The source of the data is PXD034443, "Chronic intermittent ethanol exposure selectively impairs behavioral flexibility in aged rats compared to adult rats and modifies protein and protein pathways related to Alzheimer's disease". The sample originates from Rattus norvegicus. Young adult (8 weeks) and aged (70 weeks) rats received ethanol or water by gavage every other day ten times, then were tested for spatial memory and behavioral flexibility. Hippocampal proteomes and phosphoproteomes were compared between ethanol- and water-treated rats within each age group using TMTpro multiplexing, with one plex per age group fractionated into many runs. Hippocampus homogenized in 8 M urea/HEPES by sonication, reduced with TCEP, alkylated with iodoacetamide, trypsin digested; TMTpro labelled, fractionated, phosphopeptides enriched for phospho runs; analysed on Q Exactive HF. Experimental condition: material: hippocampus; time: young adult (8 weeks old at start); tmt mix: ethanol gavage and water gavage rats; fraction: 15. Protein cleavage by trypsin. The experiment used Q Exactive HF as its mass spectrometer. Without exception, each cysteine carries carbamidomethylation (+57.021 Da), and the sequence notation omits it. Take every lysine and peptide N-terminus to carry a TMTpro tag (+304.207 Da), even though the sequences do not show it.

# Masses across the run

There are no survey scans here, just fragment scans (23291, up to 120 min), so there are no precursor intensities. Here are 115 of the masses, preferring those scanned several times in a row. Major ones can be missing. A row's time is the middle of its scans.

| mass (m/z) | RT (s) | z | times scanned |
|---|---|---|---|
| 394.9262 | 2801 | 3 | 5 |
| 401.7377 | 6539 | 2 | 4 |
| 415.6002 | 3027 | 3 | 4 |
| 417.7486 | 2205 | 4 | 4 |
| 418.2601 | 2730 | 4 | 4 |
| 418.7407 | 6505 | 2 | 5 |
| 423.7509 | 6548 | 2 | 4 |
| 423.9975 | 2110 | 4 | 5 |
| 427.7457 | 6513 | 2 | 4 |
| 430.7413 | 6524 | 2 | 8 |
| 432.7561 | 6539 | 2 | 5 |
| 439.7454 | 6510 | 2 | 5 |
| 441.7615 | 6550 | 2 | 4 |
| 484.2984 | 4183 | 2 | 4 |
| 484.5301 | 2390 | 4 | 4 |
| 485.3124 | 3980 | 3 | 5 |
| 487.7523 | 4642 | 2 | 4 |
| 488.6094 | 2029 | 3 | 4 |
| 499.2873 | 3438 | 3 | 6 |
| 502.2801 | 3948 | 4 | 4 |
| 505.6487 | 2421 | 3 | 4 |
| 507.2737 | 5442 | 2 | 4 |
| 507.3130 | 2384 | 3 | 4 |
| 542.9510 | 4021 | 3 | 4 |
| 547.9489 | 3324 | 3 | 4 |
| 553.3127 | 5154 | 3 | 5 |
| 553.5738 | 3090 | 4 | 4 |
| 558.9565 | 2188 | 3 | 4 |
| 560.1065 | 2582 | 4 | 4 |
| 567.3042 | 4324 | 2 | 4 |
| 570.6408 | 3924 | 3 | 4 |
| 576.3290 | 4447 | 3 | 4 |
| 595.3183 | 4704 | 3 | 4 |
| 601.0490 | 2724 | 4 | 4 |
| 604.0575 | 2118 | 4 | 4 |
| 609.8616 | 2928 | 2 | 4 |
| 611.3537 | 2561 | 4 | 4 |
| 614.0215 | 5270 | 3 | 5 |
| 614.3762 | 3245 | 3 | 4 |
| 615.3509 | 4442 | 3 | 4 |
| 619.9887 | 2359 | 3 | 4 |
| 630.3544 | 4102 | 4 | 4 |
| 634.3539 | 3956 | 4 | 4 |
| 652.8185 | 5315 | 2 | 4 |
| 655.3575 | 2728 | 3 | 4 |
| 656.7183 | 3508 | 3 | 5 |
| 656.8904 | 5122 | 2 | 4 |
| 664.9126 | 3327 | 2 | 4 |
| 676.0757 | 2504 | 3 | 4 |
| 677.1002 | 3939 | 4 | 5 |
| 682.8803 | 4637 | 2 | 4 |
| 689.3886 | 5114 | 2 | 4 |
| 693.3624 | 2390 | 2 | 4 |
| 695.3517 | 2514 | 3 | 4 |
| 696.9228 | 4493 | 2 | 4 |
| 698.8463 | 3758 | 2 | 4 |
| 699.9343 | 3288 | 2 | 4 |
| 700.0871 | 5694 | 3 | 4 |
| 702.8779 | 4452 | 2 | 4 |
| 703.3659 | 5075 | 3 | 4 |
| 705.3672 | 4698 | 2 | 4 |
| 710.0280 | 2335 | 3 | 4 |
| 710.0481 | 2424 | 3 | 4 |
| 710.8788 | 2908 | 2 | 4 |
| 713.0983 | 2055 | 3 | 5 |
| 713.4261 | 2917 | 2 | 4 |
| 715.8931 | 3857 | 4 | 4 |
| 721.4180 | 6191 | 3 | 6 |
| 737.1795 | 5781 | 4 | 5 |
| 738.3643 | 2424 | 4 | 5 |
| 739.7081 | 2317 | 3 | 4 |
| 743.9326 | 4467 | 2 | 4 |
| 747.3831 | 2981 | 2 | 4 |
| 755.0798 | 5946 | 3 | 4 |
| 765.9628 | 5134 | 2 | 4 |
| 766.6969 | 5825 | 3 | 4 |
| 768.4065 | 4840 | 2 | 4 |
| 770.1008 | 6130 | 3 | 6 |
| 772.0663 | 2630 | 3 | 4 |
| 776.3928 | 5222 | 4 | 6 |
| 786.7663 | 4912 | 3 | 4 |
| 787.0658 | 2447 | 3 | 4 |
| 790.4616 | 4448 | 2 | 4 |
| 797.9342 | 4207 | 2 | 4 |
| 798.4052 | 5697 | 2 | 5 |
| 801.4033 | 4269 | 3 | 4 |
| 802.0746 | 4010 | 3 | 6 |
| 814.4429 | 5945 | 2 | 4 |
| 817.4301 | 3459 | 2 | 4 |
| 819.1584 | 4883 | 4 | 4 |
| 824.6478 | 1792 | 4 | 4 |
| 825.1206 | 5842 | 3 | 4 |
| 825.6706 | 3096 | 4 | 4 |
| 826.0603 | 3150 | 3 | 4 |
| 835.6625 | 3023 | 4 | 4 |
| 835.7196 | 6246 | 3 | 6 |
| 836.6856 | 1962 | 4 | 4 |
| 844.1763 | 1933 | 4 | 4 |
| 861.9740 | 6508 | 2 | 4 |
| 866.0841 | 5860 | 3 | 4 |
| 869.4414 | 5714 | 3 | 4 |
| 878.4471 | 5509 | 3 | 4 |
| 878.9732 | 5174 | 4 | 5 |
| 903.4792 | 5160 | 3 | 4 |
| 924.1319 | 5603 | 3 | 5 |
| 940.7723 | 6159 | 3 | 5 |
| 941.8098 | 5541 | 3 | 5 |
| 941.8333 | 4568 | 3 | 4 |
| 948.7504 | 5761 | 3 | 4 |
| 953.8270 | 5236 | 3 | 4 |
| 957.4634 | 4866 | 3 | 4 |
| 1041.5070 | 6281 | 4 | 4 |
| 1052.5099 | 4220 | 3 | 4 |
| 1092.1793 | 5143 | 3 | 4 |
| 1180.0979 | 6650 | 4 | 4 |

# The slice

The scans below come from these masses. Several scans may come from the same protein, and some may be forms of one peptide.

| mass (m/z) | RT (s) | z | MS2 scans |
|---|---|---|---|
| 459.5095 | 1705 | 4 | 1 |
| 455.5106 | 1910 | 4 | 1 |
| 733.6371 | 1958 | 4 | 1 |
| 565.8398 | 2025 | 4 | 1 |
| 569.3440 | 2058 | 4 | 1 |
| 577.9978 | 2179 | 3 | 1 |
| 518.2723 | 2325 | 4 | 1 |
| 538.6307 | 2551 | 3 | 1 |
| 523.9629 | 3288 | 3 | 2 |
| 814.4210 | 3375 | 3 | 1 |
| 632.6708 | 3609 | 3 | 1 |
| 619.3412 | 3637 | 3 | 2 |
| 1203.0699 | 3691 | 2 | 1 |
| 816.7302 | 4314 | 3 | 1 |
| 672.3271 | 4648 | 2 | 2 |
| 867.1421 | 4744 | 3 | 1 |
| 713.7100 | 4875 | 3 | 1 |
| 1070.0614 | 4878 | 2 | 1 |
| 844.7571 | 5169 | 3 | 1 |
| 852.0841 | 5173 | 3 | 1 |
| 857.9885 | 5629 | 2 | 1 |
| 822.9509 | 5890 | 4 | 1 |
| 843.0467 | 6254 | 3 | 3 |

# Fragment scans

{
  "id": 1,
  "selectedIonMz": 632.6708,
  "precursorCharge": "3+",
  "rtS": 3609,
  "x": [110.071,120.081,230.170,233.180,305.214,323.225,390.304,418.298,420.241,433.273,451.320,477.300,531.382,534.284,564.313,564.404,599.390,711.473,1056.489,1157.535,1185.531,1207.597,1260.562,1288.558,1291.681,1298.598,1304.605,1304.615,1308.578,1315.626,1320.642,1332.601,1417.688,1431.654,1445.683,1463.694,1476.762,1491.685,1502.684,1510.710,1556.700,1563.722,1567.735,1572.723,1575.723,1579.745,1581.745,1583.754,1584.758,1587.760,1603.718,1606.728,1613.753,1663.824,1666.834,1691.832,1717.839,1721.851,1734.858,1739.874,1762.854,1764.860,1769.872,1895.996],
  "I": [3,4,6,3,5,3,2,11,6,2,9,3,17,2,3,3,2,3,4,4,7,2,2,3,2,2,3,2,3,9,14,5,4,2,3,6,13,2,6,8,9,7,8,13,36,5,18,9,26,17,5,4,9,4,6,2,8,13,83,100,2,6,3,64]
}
Explained peaks:
y1 +K 451.320
y2 +I 564.404
y3 +F 711.473
y9 1291.681
y11 +NA 1476.762
b1 +D 420.241
b2 +N 534.284
b8 1056.489
b9 +E 1185.531
b10 +F 1332.601
b11 +I 1445.683
a9 1157.535
a10 1304.605
a11 1417.688
parent 1895.996
imm(F) 120.081
intact tag 305.214
Leading candidate: DNAGAATEEFIK with a sodium ion in place of a proton (+21.982 Da) (unlocalised) (low, 40%)
Protein: Fructose-bisphosphate aldolase C (Aldoc, P09117), if the peptide is right

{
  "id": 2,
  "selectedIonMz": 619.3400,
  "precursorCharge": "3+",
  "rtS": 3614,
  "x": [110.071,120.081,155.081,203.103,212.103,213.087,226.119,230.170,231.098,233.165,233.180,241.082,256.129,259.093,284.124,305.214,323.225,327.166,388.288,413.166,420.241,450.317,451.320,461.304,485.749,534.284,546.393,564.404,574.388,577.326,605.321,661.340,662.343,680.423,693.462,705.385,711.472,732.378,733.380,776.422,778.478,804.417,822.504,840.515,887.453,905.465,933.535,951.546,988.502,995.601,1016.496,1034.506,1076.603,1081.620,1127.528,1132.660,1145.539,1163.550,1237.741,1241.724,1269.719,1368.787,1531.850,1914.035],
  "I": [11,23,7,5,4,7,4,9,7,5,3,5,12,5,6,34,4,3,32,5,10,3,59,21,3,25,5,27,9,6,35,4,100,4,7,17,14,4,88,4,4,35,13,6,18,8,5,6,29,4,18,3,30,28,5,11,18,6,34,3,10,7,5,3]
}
Explained peaks:
y1 +K 451.320
y2 +I 564.404
y3 +F 711.472
y4 +E 840.515
y5 +E(-18.01) 951.546
b1 +D 420.241
b2 +N 534.284
b3 +A 605.321
b4 +G 662.343
b5 +A 733.380
b6 +A 804.417
b7 +T 905.465
b8 +E(-18.01) 1016.496
b9 +E 1145.539
y2-H2O 546.393
y3-H2O 693.462
y4-H2O 822.504
y5-H2O 933.535
b7-H2O 887.453
b9-H2O 1127.528
a3 577.326
a5 705.385
a6 776.422
a8 988.502
int TE(-18.01) 213.087
int E(-18.01)E 241.082
int ATE(-18.01) 284.124
int ATE(-18.01)E 413.166
imm(F) 120.081
intact tag 305.214
Leading candidate: DNAGAATE(-18.01)EFIK (low, 60%); DNAGAATEE(-18.01)FIK (very low, 30%)
Positional isomers that this scan does not fully resolve.
Protein: Fructose-bisphosphate aldolase C (Aldoc, P09117)

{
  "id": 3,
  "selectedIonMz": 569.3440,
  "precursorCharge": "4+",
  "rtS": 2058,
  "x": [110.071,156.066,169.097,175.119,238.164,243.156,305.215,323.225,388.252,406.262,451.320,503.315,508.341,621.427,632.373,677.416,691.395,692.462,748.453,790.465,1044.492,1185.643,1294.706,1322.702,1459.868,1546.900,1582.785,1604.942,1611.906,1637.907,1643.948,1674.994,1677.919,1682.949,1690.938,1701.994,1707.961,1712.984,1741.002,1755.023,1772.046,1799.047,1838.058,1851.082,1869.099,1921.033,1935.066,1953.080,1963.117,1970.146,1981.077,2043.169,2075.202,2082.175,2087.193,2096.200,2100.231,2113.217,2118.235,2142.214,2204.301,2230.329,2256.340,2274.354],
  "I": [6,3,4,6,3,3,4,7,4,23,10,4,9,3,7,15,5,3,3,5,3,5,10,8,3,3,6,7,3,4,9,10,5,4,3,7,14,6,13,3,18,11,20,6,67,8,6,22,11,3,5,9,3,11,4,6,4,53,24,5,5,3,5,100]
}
Explained peaks:
y1 +R 175.119
y6 632.373
y13 1674.994
y14 +P 1772.046
y15 +P 1869.099
b1 +T 406.262
b2 +P 503.315
b15 2100.231
y14-NH3 1755.023
y15-H2O 1851.082
parent 2274.354
intact tag 305.215
Leading candidate: TPPPSQGKGR(+28.03)GLSLSR (very low, 35%)
Protein: Myelin basic protein (Mbp, P02688), if the peptide is right

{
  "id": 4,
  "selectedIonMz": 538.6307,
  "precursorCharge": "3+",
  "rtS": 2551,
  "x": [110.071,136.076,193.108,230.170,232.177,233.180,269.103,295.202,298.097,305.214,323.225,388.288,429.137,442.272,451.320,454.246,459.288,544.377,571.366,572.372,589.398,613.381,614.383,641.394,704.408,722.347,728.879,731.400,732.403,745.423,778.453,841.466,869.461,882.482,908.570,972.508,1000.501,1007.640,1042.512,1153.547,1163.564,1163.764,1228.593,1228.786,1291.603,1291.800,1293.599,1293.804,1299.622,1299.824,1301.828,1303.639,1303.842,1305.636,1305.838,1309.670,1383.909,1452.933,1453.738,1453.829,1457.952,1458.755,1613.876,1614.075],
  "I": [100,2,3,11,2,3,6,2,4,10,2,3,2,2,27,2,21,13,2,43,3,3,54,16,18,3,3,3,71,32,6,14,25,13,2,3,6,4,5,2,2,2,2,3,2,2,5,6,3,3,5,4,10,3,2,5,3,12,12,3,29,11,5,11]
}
Explained peaks:
y1 +K 451.320
y2 +Y 614.383
y3 +M 745.423
y4 +H 882.482
y5 +C 1042.512
b2 +PG 459.288
b3 +L 572.372
b4 +C 732.403
b5 +H 869.461
b6 +M 1000.501
b7 +Y 1163.564
a3 544.377
a4 704.408
a5 841.466
a6 972.508
parent 1613.876
int CH 298.097
int CHM 429.137
imm(H) 110.071
imm(Y) 136.076
intact tag 305.214
Leading candidate: PGLCHMYK (high, 99%)
Protein: Myelin basic protein (Mbp, P02688)

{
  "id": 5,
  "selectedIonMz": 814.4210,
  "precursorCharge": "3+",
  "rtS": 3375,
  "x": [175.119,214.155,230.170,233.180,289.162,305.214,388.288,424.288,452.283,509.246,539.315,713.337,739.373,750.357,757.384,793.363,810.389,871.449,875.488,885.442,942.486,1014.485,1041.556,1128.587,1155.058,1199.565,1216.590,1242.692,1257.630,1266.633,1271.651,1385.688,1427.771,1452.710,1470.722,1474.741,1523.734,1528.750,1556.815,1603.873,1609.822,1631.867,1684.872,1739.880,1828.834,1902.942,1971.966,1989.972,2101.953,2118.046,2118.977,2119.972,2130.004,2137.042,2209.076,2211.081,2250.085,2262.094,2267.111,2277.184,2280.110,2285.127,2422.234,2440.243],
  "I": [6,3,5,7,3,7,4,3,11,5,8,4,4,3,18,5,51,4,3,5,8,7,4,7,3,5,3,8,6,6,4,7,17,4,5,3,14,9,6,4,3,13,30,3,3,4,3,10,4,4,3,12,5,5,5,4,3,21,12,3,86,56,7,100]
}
Explained peaks:
y1 +R 175.119
y3 +GG 289.162
y5 +GY 509.246
y7 +GF 713.337
y8 +P 810.389
y9 +K 1242.692
y11 +GQ 1427.771
y12 +E 1556.815
y14 +GA 1684.872
y15 +W(+31.99) 1902.942
y16 +S 1989.972
b1 +F 452.283
b2 +S 539.315
b3 +W(+31.99) 757.384
b5 +GA 885.442
b6 +E 1014.485
b8 +GQ 1199.565
b9 +K 1631.867
y8-NH3 793.363
y16-H2O 1971.966
b3-H2O 739.373
a1 424.288
a9 1603.873
intact tag 305.214
Leading candidate: FSW(+31.99)GAEGQKPGFGYGGR (fairly high, 90%)
Protein: Myelin basic protein (Mbp, P02688)

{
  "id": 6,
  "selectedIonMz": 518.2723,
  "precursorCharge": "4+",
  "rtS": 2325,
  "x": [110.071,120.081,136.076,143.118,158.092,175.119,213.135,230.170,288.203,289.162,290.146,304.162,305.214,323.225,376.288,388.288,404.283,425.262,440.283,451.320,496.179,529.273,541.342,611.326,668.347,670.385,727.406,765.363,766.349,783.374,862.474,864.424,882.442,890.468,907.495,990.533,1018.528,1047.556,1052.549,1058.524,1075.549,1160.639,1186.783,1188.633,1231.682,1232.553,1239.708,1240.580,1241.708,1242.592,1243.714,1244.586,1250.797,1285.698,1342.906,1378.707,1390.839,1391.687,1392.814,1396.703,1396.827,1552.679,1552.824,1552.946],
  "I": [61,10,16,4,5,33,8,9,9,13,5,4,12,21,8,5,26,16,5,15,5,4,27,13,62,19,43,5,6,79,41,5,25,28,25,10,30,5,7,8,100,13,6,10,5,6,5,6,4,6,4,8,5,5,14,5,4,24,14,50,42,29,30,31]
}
Explained peaks:
y1 +R 175.119
y2 +I 288.203
y3 +H 425.262
y3++ 213.135
y5 +GE 611.326
y6 +G 668.347
y7 +D 783.374
y8 +V 882.442
y10 +GL 1052.549
b1 +V 404.283
b2 +H 541.342
b3 +E 670.385
b4 +G 727.406
b5 +Y 890.468
b6 +Q 1018.528
b7 +G 1075.549
b8 +L 1188.633
y1-NH3 158.092
y7-NH3 766.349
y8-H2O 864.424
b7-NH3 1058.524
b7-H2O++ 529.273
a1 376.288
a5 862.474
a6 990.533
a7 1047.556
a8 1160.639
imm(H) 110.071
imm(Y) 136.076
intact tag 305.214
Leading candidate: VHEGYQGLVDGGEHIR (high, 99%)
Protein: ATP-dependent 6-phosphofructokinase, muscle type (Pfkm, P47858)

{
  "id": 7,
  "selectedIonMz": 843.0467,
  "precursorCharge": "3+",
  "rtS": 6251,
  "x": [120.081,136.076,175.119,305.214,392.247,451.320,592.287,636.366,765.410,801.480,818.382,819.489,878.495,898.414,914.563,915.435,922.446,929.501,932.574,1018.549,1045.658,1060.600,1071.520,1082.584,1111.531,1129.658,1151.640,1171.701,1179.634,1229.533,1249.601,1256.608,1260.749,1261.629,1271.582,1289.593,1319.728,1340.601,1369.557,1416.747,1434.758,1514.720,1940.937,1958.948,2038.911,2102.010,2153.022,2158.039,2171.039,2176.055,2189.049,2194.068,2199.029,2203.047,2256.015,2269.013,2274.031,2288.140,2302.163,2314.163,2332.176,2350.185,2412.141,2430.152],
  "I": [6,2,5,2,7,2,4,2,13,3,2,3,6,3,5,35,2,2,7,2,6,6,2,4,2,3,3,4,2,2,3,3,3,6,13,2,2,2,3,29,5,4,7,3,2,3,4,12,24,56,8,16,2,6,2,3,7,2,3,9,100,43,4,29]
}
Explained peaks: none
Leading candidate: none found

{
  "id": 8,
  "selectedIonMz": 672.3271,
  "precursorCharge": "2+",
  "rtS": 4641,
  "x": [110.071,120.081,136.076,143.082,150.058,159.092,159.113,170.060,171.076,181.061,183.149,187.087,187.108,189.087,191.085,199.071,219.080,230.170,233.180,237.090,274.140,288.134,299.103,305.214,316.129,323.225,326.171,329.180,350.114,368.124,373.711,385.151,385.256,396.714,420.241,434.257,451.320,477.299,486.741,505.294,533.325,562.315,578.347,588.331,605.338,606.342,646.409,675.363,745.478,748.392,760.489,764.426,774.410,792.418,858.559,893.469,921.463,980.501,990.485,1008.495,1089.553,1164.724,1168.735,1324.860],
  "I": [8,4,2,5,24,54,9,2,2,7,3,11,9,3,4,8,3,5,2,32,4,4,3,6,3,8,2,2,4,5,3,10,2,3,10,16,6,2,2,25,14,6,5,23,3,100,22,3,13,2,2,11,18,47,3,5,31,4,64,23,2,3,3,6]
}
Explained peaks:
y1 +M 150.058
y2 +S 237.090
b1 +E 434.257
b2 +A 505.294
b3 +T 606.342
b4 +W 792.418
b5 +E 921.463
b6 +S 1008.495
y2-H2O 219.080
b3-H2O 588.331
b4-H2O 774.410
b6-H2O 990.485
b7-H2O 1089.553
a2 477.299
a3 578.347
a4 764.426
a5 893.469
a6 980.501
int SV-CO 159.113
int SV 187.108
int SVS 274.140
int TW 288.134
int WE 316.129
imm(W) 159.092
intact tag 305.214
Leading candidate: EATWESVSM (high, 99%)
Protein: ATP-dependent 6-phosphofructokinase, muscle type (Pfkm, P47858)

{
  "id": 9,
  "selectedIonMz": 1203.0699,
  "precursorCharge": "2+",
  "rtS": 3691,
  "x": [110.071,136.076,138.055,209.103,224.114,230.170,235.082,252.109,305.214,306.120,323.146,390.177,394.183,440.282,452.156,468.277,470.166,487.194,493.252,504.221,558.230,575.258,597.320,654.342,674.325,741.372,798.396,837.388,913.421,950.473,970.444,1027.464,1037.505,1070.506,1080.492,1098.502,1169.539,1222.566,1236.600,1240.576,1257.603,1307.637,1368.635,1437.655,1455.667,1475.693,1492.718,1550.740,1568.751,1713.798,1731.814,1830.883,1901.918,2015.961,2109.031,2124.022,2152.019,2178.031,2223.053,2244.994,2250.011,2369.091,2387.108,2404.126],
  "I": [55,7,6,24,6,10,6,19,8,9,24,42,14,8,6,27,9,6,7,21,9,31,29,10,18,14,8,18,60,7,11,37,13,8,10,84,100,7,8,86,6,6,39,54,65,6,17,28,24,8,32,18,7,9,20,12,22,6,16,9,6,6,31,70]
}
Explained peaks:
y3 +HAY 390.177
y4 +N 504.221
y5 +A 575.258
y6 +V 674.325
y7 +Y 837.388
y8 +L 950.473
y9 +S 1037.505
y11 +AQ 1236.600
y12 +A 1307.637
y15 +GGA 1492.718
b1 +Y 468.277
b2 +E 597.320
b3 +G 654.342
b4 +S 741.372
b5 +G 798.396
b6 +D 913.421
b7 +G 970.444
b8 +G 1027.464
b9 +A 1098.502
b10 +A 1169.539
b11 +A 1240.576
b12 +Q 1368.635
b13 +S 1455.667
b14 +L 1568.751
b15 +Y 1731.814
b16 +V 1830.883
b17 +A 1901.918
b18 +N 2015.961
y4-NH3 487.194
y5-NH3 558.230
y15-NH3 1475.693
b9-H2O 1080.492
b11-H2O 1222.566
b13-H2O 1437.655
b14-H2O 1550.740
b15-H2O 1713.798
a1 440.282
a9 1070.506
int HA 209.103
int NH-CO 224.114
int NH 252.109
int ANH 323.146
int ANHA 394.183
imm(H) 110.071
imm(Y) 136.076
intact tag 305.214
Leading candidate: YEGSGDGGAAAQSLYVANHAY (high, 99%)
Protein: Fructose-bisphosphate aldolase C (Aldoc, P09117)

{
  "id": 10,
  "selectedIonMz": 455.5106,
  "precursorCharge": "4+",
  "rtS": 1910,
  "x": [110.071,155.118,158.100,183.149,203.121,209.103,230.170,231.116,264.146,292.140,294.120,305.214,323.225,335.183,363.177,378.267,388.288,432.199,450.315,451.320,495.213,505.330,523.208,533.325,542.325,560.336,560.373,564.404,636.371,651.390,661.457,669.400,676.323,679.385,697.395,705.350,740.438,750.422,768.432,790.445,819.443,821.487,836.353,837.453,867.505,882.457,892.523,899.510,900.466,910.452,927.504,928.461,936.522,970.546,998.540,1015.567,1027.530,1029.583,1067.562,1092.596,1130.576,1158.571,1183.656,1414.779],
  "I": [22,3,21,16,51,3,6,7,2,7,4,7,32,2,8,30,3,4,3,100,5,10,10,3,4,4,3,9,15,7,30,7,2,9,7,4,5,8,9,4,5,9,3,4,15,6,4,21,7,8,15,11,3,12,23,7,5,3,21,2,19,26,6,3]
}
Explained peaks:
y1 +K 451.320
y2 +I 564.404
y3 +P 661.457
y4 +C 821.487
y5 +A 892.523
y6 +H 1029.583
y8 +PG 1183.656
b3 +MVT 636.371
b5 +PG 790.445
b6 +H 927.504
b7 +A 998.540
b8 +C 1158.571
a6 899.510
a7 970.546
a8 1130.576
int PGH 292.140
int PGHA 363.177
int PGHAC 523.208
imm(H) 110.071
intact tag 305.214
Leading candidate: MVTPGHACPIK (high, 99%)
Protein: Fructose-bisphosphate aldolase C (Aldoc, P09117)

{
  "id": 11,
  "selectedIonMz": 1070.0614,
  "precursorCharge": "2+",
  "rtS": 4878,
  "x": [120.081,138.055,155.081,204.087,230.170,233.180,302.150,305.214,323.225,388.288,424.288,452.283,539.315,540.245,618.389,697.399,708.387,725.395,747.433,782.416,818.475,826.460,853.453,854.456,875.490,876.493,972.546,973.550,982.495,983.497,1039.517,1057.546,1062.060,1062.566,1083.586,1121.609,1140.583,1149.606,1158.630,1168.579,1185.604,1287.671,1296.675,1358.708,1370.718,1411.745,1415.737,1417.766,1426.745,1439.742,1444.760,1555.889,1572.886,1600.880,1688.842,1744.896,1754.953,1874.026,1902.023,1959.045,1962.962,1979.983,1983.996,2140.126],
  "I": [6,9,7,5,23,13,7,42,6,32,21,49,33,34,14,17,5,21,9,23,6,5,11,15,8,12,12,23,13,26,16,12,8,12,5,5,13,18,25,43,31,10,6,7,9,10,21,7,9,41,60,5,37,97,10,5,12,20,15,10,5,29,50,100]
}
Explained peaks:
y5 540.245
y6 +K 972.546
b1 +F 452.283
b2 +S 539.315
b3 +W 725.395
b4 +G 782.416
b5 +A 853.453
b6 +E 982.495
b7 +G 1039.517
y7-NH3 1083.586
a1 424.288
a3 697.399
int PGF 302.150
int GQK 618.389
int EGQK 747.433
imm(F) 120.081
intact tag 305.214
Leading candidate: FSWGAEGQKPGFGY (high, 99%)
Protein: Myelin basic protein (Mbp, P02688)

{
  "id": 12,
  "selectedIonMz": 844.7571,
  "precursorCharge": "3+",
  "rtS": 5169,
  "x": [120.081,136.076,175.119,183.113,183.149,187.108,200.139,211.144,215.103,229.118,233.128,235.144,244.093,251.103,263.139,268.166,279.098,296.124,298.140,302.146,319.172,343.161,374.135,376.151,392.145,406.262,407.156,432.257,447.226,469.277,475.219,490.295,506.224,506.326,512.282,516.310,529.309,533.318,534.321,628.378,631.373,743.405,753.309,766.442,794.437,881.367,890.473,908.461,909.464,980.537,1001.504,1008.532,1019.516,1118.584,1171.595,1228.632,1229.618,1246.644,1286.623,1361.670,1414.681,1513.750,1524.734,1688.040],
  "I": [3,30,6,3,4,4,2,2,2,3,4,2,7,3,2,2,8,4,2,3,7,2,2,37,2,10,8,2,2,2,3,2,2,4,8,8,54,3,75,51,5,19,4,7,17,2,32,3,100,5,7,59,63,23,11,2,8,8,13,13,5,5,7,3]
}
Explained peaks:
y1 +R 175.119
y3 +GS 319.172
y4 +I 432.257
y5 +P 529.309
y6 +V 628.378
y7 +D 743.405
y8 +F 890.473
y9 +E 1019.516
y10 +V 1118.584
y11 +Q 1246.644
y12 +D 1361.670
y13 +Y 1524.734
b1 +T 406.262
b2 +Q 534.321
b3 +P 631.373
b4 +Y 794.437
b5 +D 909.464
b6 +V 1008.532
b7 +Y 1171.595
b8 +D 1286.623
b9 +Q 1414.681
b10 +V 1513.750
y3-NH3 302.146
y5-NH3 512.282
y9-H2O 1001.504
y11-H2O 1228.632
y11-NH3 1229.618
b2-H2O 516.310
a2 506.326
a4 766.442
a6 980.537
int PI-CO 183.149
int DV-CO 187.108
int PI 211.144
int DV 215.103
int VE 229.118
int VY-CO 235.144
int DQ 244.093
int YD-CO 251.103
int VY 263.139
int PIG 268.166
int YD 279.098
int DQV 343.161
int EFD-H2O 374.135
int PYD 376.151
int EFD 392.145
int YDQ 407.156
int PYDV 475.219
int VYDQ 506.224
int PYDVYD 753.309
imm(F) 120.081
imm(Y) 136.076
Leading candidate: TQPYDVYDQVEFDVPIGSR (high, 99%)
Protein: NADH dehydrogenase [ubiquinone] iron-sulfur protein 2, mitochondrial (Ndufs2, Q641Y2)

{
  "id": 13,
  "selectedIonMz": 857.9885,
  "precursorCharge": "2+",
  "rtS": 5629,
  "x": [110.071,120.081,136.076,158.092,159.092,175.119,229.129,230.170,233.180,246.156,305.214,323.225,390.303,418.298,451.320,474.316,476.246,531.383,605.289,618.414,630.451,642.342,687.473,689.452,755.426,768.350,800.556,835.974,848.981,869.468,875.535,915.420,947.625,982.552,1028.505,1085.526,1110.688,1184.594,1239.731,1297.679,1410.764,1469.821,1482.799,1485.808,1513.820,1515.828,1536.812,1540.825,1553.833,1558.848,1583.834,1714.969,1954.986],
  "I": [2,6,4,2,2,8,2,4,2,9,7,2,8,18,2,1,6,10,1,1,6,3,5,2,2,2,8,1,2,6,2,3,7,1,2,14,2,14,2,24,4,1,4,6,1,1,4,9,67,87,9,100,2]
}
Explained peaks:
y1 +R 175.119
y2 +A 246.156
y4 +TE 476.246
y5 +E 605.289
y6 +Y 768.350
y7 +F 915.420
y8 +L 1028.505
y9 +G 1085.526
y10 +V 1184.594
y11 +I 1297.679
b1 +I 418.298
b2 +I 531.383
b3 +V 630.451
b4 +G 687.473
b5 +L 800.556
b6 +F 947.625
b7 +Y 1110.688
b8 +E 1239.731
b10 +TE 1469.821
y1-NH3 158.092
y2-NH3 229.129
a1 390.303
parent-H2O++ 848.981
parent 1714.969
imm(F) 120.081
imm(Y) 136.076
intact tag 305.214
Leading candidate: IIVGLFYETEAR (high, 99%)
Protein: Gamma-aminobutyric acid type B receptor subunit 1 (Gabbr1, Q9Z0U4)

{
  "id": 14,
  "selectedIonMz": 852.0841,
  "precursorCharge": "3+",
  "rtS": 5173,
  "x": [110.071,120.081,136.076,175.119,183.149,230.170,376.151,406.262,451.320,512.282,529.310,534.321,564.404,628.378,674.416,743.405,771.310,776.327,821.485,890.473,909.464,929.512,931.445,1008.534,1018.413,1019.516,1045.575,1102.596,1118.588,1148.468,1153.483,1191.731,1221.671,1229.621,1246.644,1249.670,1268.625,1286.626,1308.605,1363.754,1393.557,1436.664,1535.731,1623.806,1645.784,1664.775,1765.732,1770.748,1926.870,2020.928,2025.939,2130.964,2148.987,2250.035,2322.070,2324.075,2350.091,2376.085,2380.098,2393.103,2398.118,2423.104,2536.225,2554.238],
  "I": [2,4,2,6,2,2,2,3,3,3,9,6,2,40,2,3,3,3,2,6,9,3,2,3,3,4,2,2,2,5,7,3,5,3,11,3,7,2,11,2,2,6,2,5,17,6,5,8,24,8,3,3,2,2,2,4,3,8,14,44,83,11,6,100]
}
Compared with scan 12, this peptide measures about 21.98 Da heavier. Recurring here: scan 12's y1, y5, y6, y7, y8, y9, y10 and y11. Shifted by that mass: that scan's b8 to 1308.605, b9 to 1436.664, b10 to 1535.731.
Explained peaks:
y1 +R 175.119
y5 529.310
y6 +V 628.378
y7 +D 743.405
y8 +F 890.473
y9 +E 1019.516
y10 +V 1118.588
y11 +Q 1246.644
y14 +VYD(+21.98) 1645.784
y17 +PYD 2020.928
y18 +Q 2148.987
b1 +T 406.262
b2 +Q 534.321
b5 +PYD 909.464
b6 +V 1008.534
b8 +YD(+21.98) 1308.605
b9 +Q 1436.664
b10 +V 1535.731
b11 +E 1664.775
b13 +FD 1926.870
b14 +V 2025.939
y5-NH3 512.282
y11-NH3 1229.621
y18-H2O 2130.964
parent 2554.238
int PYD 376.151
imm(F) 120.081
imm(Y) 136.076
Leading candidate: TQPYDVYDQVEFDVPIGSR and a sodium ion in place of a proton (+21.982 Da), position not fixed by the fragments (fairly high, 90%)
Protein: NADH dehydrogenase [ubiquinone] iron-sulfur protein 2, mitochondrial (Ndufs2, Q641Y2)

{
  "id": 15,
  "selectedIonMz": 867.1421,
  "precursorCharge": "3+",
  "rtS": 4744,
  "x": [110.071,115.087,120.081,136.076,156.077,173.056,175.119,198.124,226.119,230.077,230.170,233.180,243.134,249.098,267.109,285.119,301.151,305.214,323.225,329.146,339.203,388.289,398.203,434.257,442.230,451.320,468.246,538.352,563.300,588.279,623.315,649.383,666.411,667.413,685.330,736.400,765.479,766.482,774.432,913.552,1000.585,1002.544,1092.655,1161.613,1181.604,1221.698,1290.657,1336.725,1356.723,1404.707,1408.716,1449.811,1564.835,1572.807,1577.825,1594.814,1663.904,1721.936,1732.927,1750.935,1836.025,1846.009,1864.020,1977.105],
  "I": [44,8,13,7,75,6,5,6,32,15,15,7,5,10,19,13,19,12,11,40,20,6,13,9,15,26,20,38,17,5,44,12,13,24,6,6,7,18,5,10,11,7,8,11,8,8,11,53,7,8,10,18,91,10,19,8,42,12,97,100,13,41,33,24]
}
Explained peaks:
y1 +H 156.077
y2 +E 285.119
y3 +L 398.203
y5 +PQ 623.315
y6 +L 736.400
b1 +E 434.257
b2 +E 563.300
b4 +PK 1092.655
b5 +E 1221.698
b6 +D 1336.725
b7 +I 1449.811
b8 +D 1564.835
b9 +V 1663.904
b10 +S 1750.935
b11 +I 1864.020
b12 +L 1977.105
y2-H2O 267.109
b10-H2O 1732.927
b11-H2O 1846.009
a11 1836.025
int PQ-CO 198.124
int PQ 226.119
int LE 243.134
int LPQ 339.203
int PQLE 468.246
int PKED 774.432
int PKEDID 1002.544
imm(H) 110.071
intact tag 305.214
Leading candidate: EEPKEDIDVSILPQLEH (high, 99%)
Protein: Gamma-aminobutyric acid type B receptor subunit 1 (Gabbr1, Q9Z0U4)

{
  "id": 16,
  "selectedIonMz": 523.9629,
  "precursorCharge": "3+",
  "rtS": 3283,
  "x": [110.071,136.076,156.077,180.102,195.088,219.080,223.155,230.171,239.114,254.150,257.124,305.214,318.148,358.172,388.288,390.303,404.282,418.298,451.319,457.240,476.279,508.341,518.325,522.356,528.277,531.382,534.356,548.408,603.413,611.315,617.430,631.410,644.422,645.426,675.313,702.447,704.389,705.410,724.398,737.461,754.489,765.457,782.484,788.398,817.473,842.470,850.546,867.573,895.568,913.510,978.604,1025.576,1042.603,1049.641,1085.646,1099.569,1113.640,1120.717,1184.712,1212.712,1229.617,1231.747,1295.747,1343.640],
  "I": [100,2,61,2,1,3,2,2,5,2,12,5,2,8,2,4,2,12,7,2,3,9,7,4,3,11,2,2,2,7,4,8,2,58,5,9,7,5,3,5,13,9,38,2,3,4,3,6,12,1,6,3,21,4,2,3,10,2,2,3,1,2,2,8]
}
Explained peaks:
y1 +H 156.077
y2 +T 257.124
y3 +T 358.172
y4 +V 457.240
y5 +A 528.277
y6 +M(+15.99) 675.313
y7 +I 788.398
b1 +I 418.298
b2 +L 531.382
b3 +N 645.426
b4 +H 782.484
b5 +I 895.568
b6 +M(+15.99) 1042.603
b7 +A 1113.640
b8 +V 1212.712
y2-H2O 239.114
y6-CH4SO 611.315
y7-CH4SO 724.398
b4-NH3 765.457
b6-CH4SO 978.604
b6-NH3 1025.576
b7-CH4SO 1049.641
b9-H2O 1295.747
a1 390.303
a3 617.430
a4 754.489
a5 867.573
a7 1085.646
a8 1184.712
int M(+15.99)A 219.080
int M(+15.99)AV 318.148
imm(H) 110.071
intact tag 305.214
Leading candidate: ILNHIM(+15.99)AVTTH (high, 99%)
Protein: NADH dehydrogenase [ubiquinone] iron-sulfur protein 2, mitochondrial (Ndufs2, Q641Y2)

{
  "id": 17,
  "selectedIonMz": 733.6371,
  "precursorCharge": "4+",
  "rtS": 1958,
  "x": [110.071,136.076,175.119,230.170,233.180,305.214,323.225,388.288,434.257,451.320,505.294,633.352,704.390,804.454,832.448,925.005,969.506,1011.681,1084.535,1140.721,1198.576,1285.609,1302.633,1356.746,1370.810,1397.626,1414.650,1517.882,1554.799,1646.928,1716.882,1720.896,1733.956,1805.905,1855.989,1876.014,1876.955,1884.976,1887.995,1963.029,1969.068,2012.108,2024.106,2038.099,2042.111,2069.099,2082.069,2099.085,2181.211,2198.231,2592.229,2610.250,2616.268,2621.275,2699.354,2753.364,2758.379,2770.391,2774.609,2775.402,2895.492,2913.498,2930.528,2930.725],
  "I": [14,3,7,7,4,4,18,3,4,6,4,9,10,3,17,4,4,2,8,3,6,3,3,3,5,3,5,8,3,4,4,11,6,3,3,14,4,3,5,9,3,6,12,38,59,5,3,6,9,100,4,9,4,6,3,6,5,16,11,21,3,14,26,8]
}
Explained peaks:
y1 +K 451.320
y3 +QK 1011.681
y4 +E 1140.721
y6 +TE 1370.810
y7 +F 1517.882
y8 +E 1646.928
y9 +S 1733.956
y11 +N(+0.98)N 1963.029
b1 +E 434.257
b2 +A 505.294
b3 +Q 633.352
b4 +A 704.390
b5 +Q 832.448
b6 +H 969.506
b7 +N(+0.98) 1084.535
b8 +N 1198.576
b9 +S 1285.609
b10 +E 1414.650
y12-H2O 2082.069
b10-NH3 1397.626
a5 804.454
imm(H) 110.071
intact tag 305.214
Leading candidate: EAQAQHN(+0.98)NSEFTEEQKK (medium, 80%); EAQAQHNN(+0.98)SEFTEEQKK (very low, 20%)
Positional isomers that this scan does not fully resolve.
Protein: Axin interactor, dorsalization-associated protein (Aida, B1WBV1)

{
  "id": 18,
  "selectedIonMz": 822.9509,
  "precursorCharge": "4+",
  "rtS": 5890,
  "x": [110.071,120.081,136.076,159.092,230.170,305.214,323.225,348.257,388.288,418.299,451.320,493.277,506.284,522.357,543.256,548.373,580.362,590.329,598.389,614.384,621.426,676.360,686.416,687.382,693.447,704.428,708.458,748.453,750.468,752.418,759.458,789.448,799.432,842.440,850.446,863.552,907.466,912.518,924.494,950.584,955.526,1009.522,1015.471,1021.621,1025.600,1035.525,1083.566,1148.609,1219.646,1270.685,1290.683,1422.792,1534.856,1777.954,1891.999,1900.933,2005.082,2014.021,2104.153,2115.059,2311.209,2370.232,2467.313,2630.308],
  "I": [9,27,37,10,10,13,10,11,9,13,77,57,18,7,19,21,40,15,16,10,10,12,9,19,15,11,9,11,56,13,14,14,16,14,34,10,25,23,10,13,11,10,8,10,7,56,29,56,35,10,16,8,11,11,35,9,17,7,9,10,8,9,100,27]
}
Explained peaks:
y1 +K 451.320
y2 +E 580.362
y3 +L 693.447
y4 +G 750.468
y5 +L 863.552
y6 +S 950.584
y7 +A 1021.621
b2 +GM 493.277
b3 +P 590.329
b4 +P 687.382
b5 +Y 850.446
b6 +G 907.466
b7 +Q 1035.525
b8 +L 1148.609
b9 +A 1219.646
b10 +A 1290.683
b15 1777.954
int PPYGQ 543.256
imm(Y) 136.076
intact tag 305.214
Leading candidate: GMPPYGQLAASSLLSQQYAASLGLEK (high, 99%)
Protein: LSM family member 14B (Lsm14b, A0A0G2JZY0)

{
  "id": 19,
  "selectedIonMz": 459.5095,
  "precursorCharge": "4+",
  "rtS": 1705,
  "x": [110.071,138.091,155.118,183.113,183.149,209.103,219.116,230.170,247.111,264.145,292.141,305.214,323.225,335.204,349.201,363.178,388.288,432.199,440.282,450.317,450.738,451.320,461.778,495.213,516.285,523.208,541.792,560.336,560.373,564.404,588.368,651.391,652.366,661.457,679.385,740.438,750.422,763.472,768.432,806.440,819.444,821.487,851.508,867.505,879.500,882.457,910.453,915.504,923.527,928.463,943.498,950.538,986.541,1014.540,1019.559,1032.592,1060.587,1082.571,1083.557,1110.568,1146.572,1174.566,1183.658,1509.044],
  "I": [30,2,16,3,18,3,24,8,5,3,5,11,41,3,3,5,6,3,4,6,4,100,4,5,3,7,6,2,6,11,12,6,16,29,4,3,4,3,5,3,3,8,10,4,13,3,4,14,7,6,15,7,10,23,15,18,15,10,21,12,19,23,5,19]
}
Against scan 10, the neutral mass is about 16.00 Da heavier. Shared peaks include scan 10's y1, y2, y3, y4 and y8. Moved by the same mass: scan 10's b3 to 652.366, b5 to 806.440, b6 to 943.498, b7 to 1014.540, b8 to 1174.566.
Explained peaks:
y1 +K 451.320
y2 +I 564.404
y3 +P 661.457
y4 +C 821.487
y8 1183.658
b3 +M(+15.99)VT 652.366
b5 +PG 806.440
b6 +H 943.498
b7 +A 1014.540
b8 +C 1174.566
b3-CH4SO 588.368
b6-CH4SO 879.500
b7-CH4SO 950.538
b8-CH4SO 1110.568
a6 915.504
a7 986.541
a8 1146.572
int PGH 292.141
int PGHA 363.178
int PGHAC 523.208
imm(H) 110.071
intact tag 305.214
Leading candidate: M(+15.99)VTPGHACPIK (high, 99%)
Protein: Fructose-bisphosphate aldolase C (Aldoc, P09117)

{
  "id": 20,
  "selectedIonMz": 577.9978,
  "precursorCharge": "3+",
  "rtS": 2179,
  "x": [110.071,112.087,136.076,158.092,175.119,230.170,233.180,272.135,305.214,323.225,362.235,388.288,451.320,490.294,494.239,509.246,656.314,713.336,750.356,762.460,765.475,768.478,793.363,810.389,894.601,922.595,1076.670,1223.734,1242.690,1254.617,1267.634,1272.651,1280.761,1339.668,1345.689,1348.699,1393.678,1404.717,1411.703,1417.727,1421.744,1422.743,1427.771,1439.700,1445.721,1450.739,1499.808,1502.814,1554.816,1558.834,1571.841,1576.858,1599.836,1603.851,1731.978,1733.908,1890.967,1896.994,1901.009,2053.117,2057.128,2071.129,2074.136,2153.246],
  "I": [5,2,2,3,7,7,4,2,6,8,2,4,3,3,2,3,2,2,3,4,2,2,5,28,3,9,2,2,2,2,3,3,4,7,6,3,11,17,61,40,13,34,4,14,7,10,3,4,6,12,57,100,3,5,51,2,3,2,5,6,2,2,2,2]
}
Compared with scan 5, this peptide measures about 709.27 Da lighter. Shared peaks include that scan's y1, y5, y7, y8 and y9. Shifted by that mass: that scan's b8 to 490.294 (b2 here), b9 to 922.595 (b3 here).
Explained peaks:
y1 +R 175.119
y5 509.246
y6 +F 656.314
y7 +G 713.336
y8 +P 810.389
y9 +K 1242.690
b1 +G 362.235
b2 +Q 490.294
b3 +K 922.595
b5 +PG 1076.670
b6 +F 1223.734
b7 +G 1280.761
y1-NH3 158.092
y3-NH3 272.135
y8-NH3 793.363
a3 894.601
parent 1731.978
imm(R-NH3) 112.087
imm(Y) 136.076
intact tag 305.214
Leading candidate: GQKPGFGYGGR (fairly high, 90%)
Protein: Myelin basic protein (Mbp, P02688)

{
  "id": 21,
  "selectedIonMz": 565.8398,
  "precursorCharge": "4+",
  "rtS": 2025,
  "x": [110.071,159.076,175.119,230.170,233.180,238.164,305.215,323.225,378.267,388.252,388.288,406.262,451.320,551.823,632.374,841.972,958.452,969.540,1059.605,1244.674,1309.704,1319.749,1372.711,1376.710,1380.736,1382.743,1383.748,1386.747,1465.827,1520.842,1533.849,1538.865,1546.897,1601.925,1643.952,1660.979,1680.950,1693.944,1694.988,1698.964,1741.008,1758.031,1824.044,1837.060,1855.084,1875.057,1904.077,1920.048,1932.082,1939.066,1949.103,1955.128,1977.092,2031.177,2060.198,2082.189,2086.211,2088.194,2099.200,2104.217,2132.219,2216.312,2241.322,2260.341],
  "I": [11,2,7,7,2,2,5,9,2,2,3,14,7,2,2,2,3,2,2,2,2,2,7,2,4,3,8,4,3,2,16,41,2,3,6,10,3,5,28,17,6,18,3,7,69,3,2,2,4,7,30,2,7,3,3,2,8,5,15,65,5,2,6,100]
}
Explained peaks:
y1 +R 175.119
y6 632.374
y13 1660.979
y14 +P 1758.031
y15 +P 1855.084
b1 +T 406.262
b7 969.540
b15 2086.211
y12-NH3 1546.897
y13-NH3 1643.952
y14-NH3 1741.008
y15-H2O 1837.060
a1 378.267
parent 2260.341
intact tag 305.215
Leading candidate: TPPPSQGKGR(+14.02)GLSLSR (low, 40%)
Protein: Myelin basic protein (Mbp, P02688), if the peptide is right

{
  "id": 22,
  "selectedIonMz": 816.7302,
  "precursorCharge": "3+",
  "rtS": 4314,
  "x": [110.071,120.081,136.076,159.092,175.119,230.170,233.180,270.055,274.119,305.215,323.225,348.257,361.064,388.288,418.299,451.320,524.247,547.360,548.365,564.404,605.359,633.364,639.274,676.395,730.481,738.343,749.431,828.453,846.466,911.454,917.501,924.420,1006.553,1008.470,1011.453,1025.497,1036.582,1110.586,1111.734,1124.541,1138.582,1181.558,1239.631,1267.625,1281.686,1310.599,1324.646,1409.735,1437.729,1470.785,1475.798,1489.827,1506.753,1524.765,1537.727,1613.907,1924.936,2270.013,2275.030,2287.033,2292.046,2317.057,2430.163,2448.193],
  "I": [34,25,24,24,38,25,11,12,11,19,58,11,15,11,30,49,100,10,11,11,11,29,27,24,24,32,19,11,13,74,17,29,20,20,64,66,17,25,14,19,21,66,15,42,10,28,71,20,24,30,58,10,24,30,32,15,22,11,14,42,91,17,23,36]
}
Explained peaks:
y1 +R 175.119
y4 +YGE 524.247
y5 +D 639.274
y6 +V 738.343
y7 +W 924.420
y8 +S 1011.453
y9 +L 1124.541
y10 +G 1181.558
y11 +E 1310.599
y13 +NL 1537.727
b3 +RGD 633.364
b5 +YD 911.454
b6 +N 1025.497
b7 +L 1138.582
b8 +E 1267.625
b9 +G 1324.646
b10 +L 1437.729
b11 +S 1524.765
b14 +WVD 1924.936
b6-NH3 1008.470
b11-H2O 1506.753
a7 1110.586
a8 1239.631
a10 1409.735
int SW 274.119
imm(Y) 136.076
imm(W) 159.092
intact tag 305.215
Leading candidate: RGDYDNLEGLSWVDYGER (high, 99%)
Protein: Solute carrier family 12 member 4 (Slc12a4, Q63632)
Further peaks fit a co-eluting peptide: SNVASTAACSSASSLGLGLAYR (3+, m/z 816.42): b3 605.359, b4 676.395, y7 749.431, b8 1006.553, y10 1036.582, y13 1281.686

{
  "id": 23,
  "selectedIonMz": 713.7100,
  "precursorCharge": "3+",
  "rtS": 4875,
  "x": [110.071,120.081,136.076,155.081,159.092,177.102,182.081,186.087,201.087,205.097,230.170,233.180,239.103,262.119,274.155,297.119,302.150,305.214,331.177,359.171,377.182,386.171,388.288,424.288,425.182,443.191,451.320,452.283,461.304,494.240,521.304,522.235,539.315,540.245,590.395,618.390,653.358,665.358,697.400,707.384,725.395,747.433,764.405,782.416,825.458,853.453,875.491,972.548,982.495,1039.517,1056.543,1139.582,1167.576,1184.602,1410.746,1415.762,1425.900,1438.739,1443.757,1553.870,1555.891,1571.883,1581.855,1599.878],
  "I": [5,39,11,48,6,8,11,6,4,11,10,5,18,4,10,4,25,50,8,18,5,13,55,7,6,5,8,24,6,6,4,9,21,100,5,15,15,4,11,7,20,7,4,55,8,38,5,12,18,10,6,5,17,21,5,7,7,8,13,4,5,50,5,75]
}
The same neutral mass as scan 11, at another charge and at about the same time. The peaks in common include scan 11's b2, b3, b4, b5, b6, b7, y5 and y6.
Explained peaks:
y1 +Y 182.081
y2 +G 239.103
y3 +F 386.171
y4 +G 443.191
y5 +P 540.245
y6 +K 972.548
b1 +F 452.283
b2 +S 539.315
b3 +W 725.395
b4 +G 782.416
b5 +A 853.453
b6 +E 982.495
b7 +G 1039.517
b8 +Q 1167.576
b9 +K 1599.878
y4-H2O 425.182
b2-H2O 521.304
b3-H2O 707.384
b4-H2O 764.405
b9-H2O 1581.855
a1 424.288
a3 697.400
a5 825.458
a8 1139.582
a9 1571.883
int PG 155.081
int GF-CO 177.102
int GQ 186.087
int AE 201.087
int GF 205.097
int GFG 262.119
int PGF 302.150
int PGFG 359.171
int GQK 618.390
int EGQK 747.433
imm(F) 120.081
imm(Y) 136.076
imm(W) 159.092
intact tag 305.214
Leading candidate: FSWGAEGQKPGFGY (high, 99%)
Protein: Myelin basic protein (Mbp, P02688)

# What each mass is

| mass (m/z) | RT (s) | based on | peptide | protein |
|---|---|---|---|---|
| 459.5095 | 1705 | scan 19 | M(+15.99)VTPGHACPIK | Aldoc |
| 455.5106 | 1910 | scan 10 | MVTPGHACPIK | Aldoc |
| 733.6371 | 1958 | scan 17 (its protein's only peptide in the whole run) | EAQAQHN(+0.98)NSEFTEEQKK (site uncertain) | Aida (rests on one peptide) |
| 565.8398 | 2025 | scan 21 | TPPPSQGKGR(+14.02)GLSLSR (only a guess) | Mbp, if the peptide is right |
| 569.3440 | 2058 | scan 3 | TPPPSQGKGR(+28.03)GLSLSR (only a guess) | Mbp, if the peptide is right |
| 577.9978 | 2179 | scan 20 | GQKPGFGYGGR | Mbp |
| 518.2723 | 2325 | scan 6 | VHEGYQGLVDGGEHIR | Pfkm |
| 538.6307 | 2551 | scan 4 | PGLCHMYK | Mbp |
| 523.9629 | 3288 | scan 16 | ILNHIM(+15.99)AVTTH | Ndufs2 |
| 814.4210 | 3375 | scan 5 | FSW(+31.99)GAEGQKPGFGYGGR | Mbp |
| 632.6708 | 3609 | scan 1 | DNAGAATEEFIK with a sodium ion in place of a proton (+21.982 Da); the site is not settled (only a guess) | Aldoc, if the peptide is right |
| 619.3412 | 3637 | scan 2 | DNAGAATE(-18.01)EFIK (site uncertain) | Aldoc |
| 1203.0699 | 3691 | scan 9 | YEGSGDGGAAAQSLYVANHAY | Aldoc |
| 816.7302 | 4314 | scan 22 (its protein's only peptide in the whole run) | RGDYDNLEGLSWVDYGER | Slc12a4 (rests on one peptide) |
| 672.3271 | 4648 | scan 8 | EATWESVSM | Pfkm |
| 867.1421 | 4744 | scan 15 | EEPKEDIDVSILPQLEH | Gabbr1 |
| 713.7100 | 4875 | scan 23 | FSWGAEGQKPGFGY | Mbp |
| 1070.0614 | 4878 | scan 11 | FSWGAEGQKPGFGY | Mbp |
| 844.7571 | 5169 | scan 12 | TQPYDVYDQVEFDVPIGSR | Ndufs2 |
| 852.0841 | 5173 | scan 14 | TQPYDVYDQVEFDVPIGSR with a sodium ion in place of a proton (+21.982 Da) (unlocalised) | Ndufs2 |
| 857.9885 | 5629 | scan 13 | IIVGLFYETEAR | Gabbr1 |
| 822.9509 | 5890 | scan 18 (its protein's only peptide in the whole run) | GMPPYGQLAASSLLSQQYAASLGLEK | Lsm14b (rests on one peptide) |
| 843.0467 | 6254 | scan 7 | unknown | - |

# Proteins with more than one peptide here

- Scans 2, 9, 10 and 19: 3 peptides of Fructose-bisphosphate aldolase C (Aldoc, P09117). These scans cover residues 233-243, 319-330 and 343-363 of its 363 residues. Scan 1 may belong here too.
- Scans 4, 5, 11, 20 and 23: 4 peptides of Myelin basic protein (Mbp, P02688). These scans cover residues 78-85 and 138-154 of its 195 residues. Scans 3 and 21 may belong here too.
- Scans 6 and 8: 2 peptides of ATP-dependent 6-phosphofructokinase, muscle type (Pfkm, P47858). These scans cover residues 51-75 of its 780 residues.
- Scans 12, 14 and 16: 2 peptides of NADH dehydrogenase [ubiquinone] iron-sulfur protein 2, mitochondrial (Ndufs2, Q641Y2). These scans cover residues 180-190 and 305-323 of its 463 residues.
- Scans 13 and 15: 2 peptides of Gamma-aminobutyric acid type B receptor subunit 1 (Gabbr1, Q9Z0U4). These scans cover residues 360-371 and 743-759 of its 960 residues.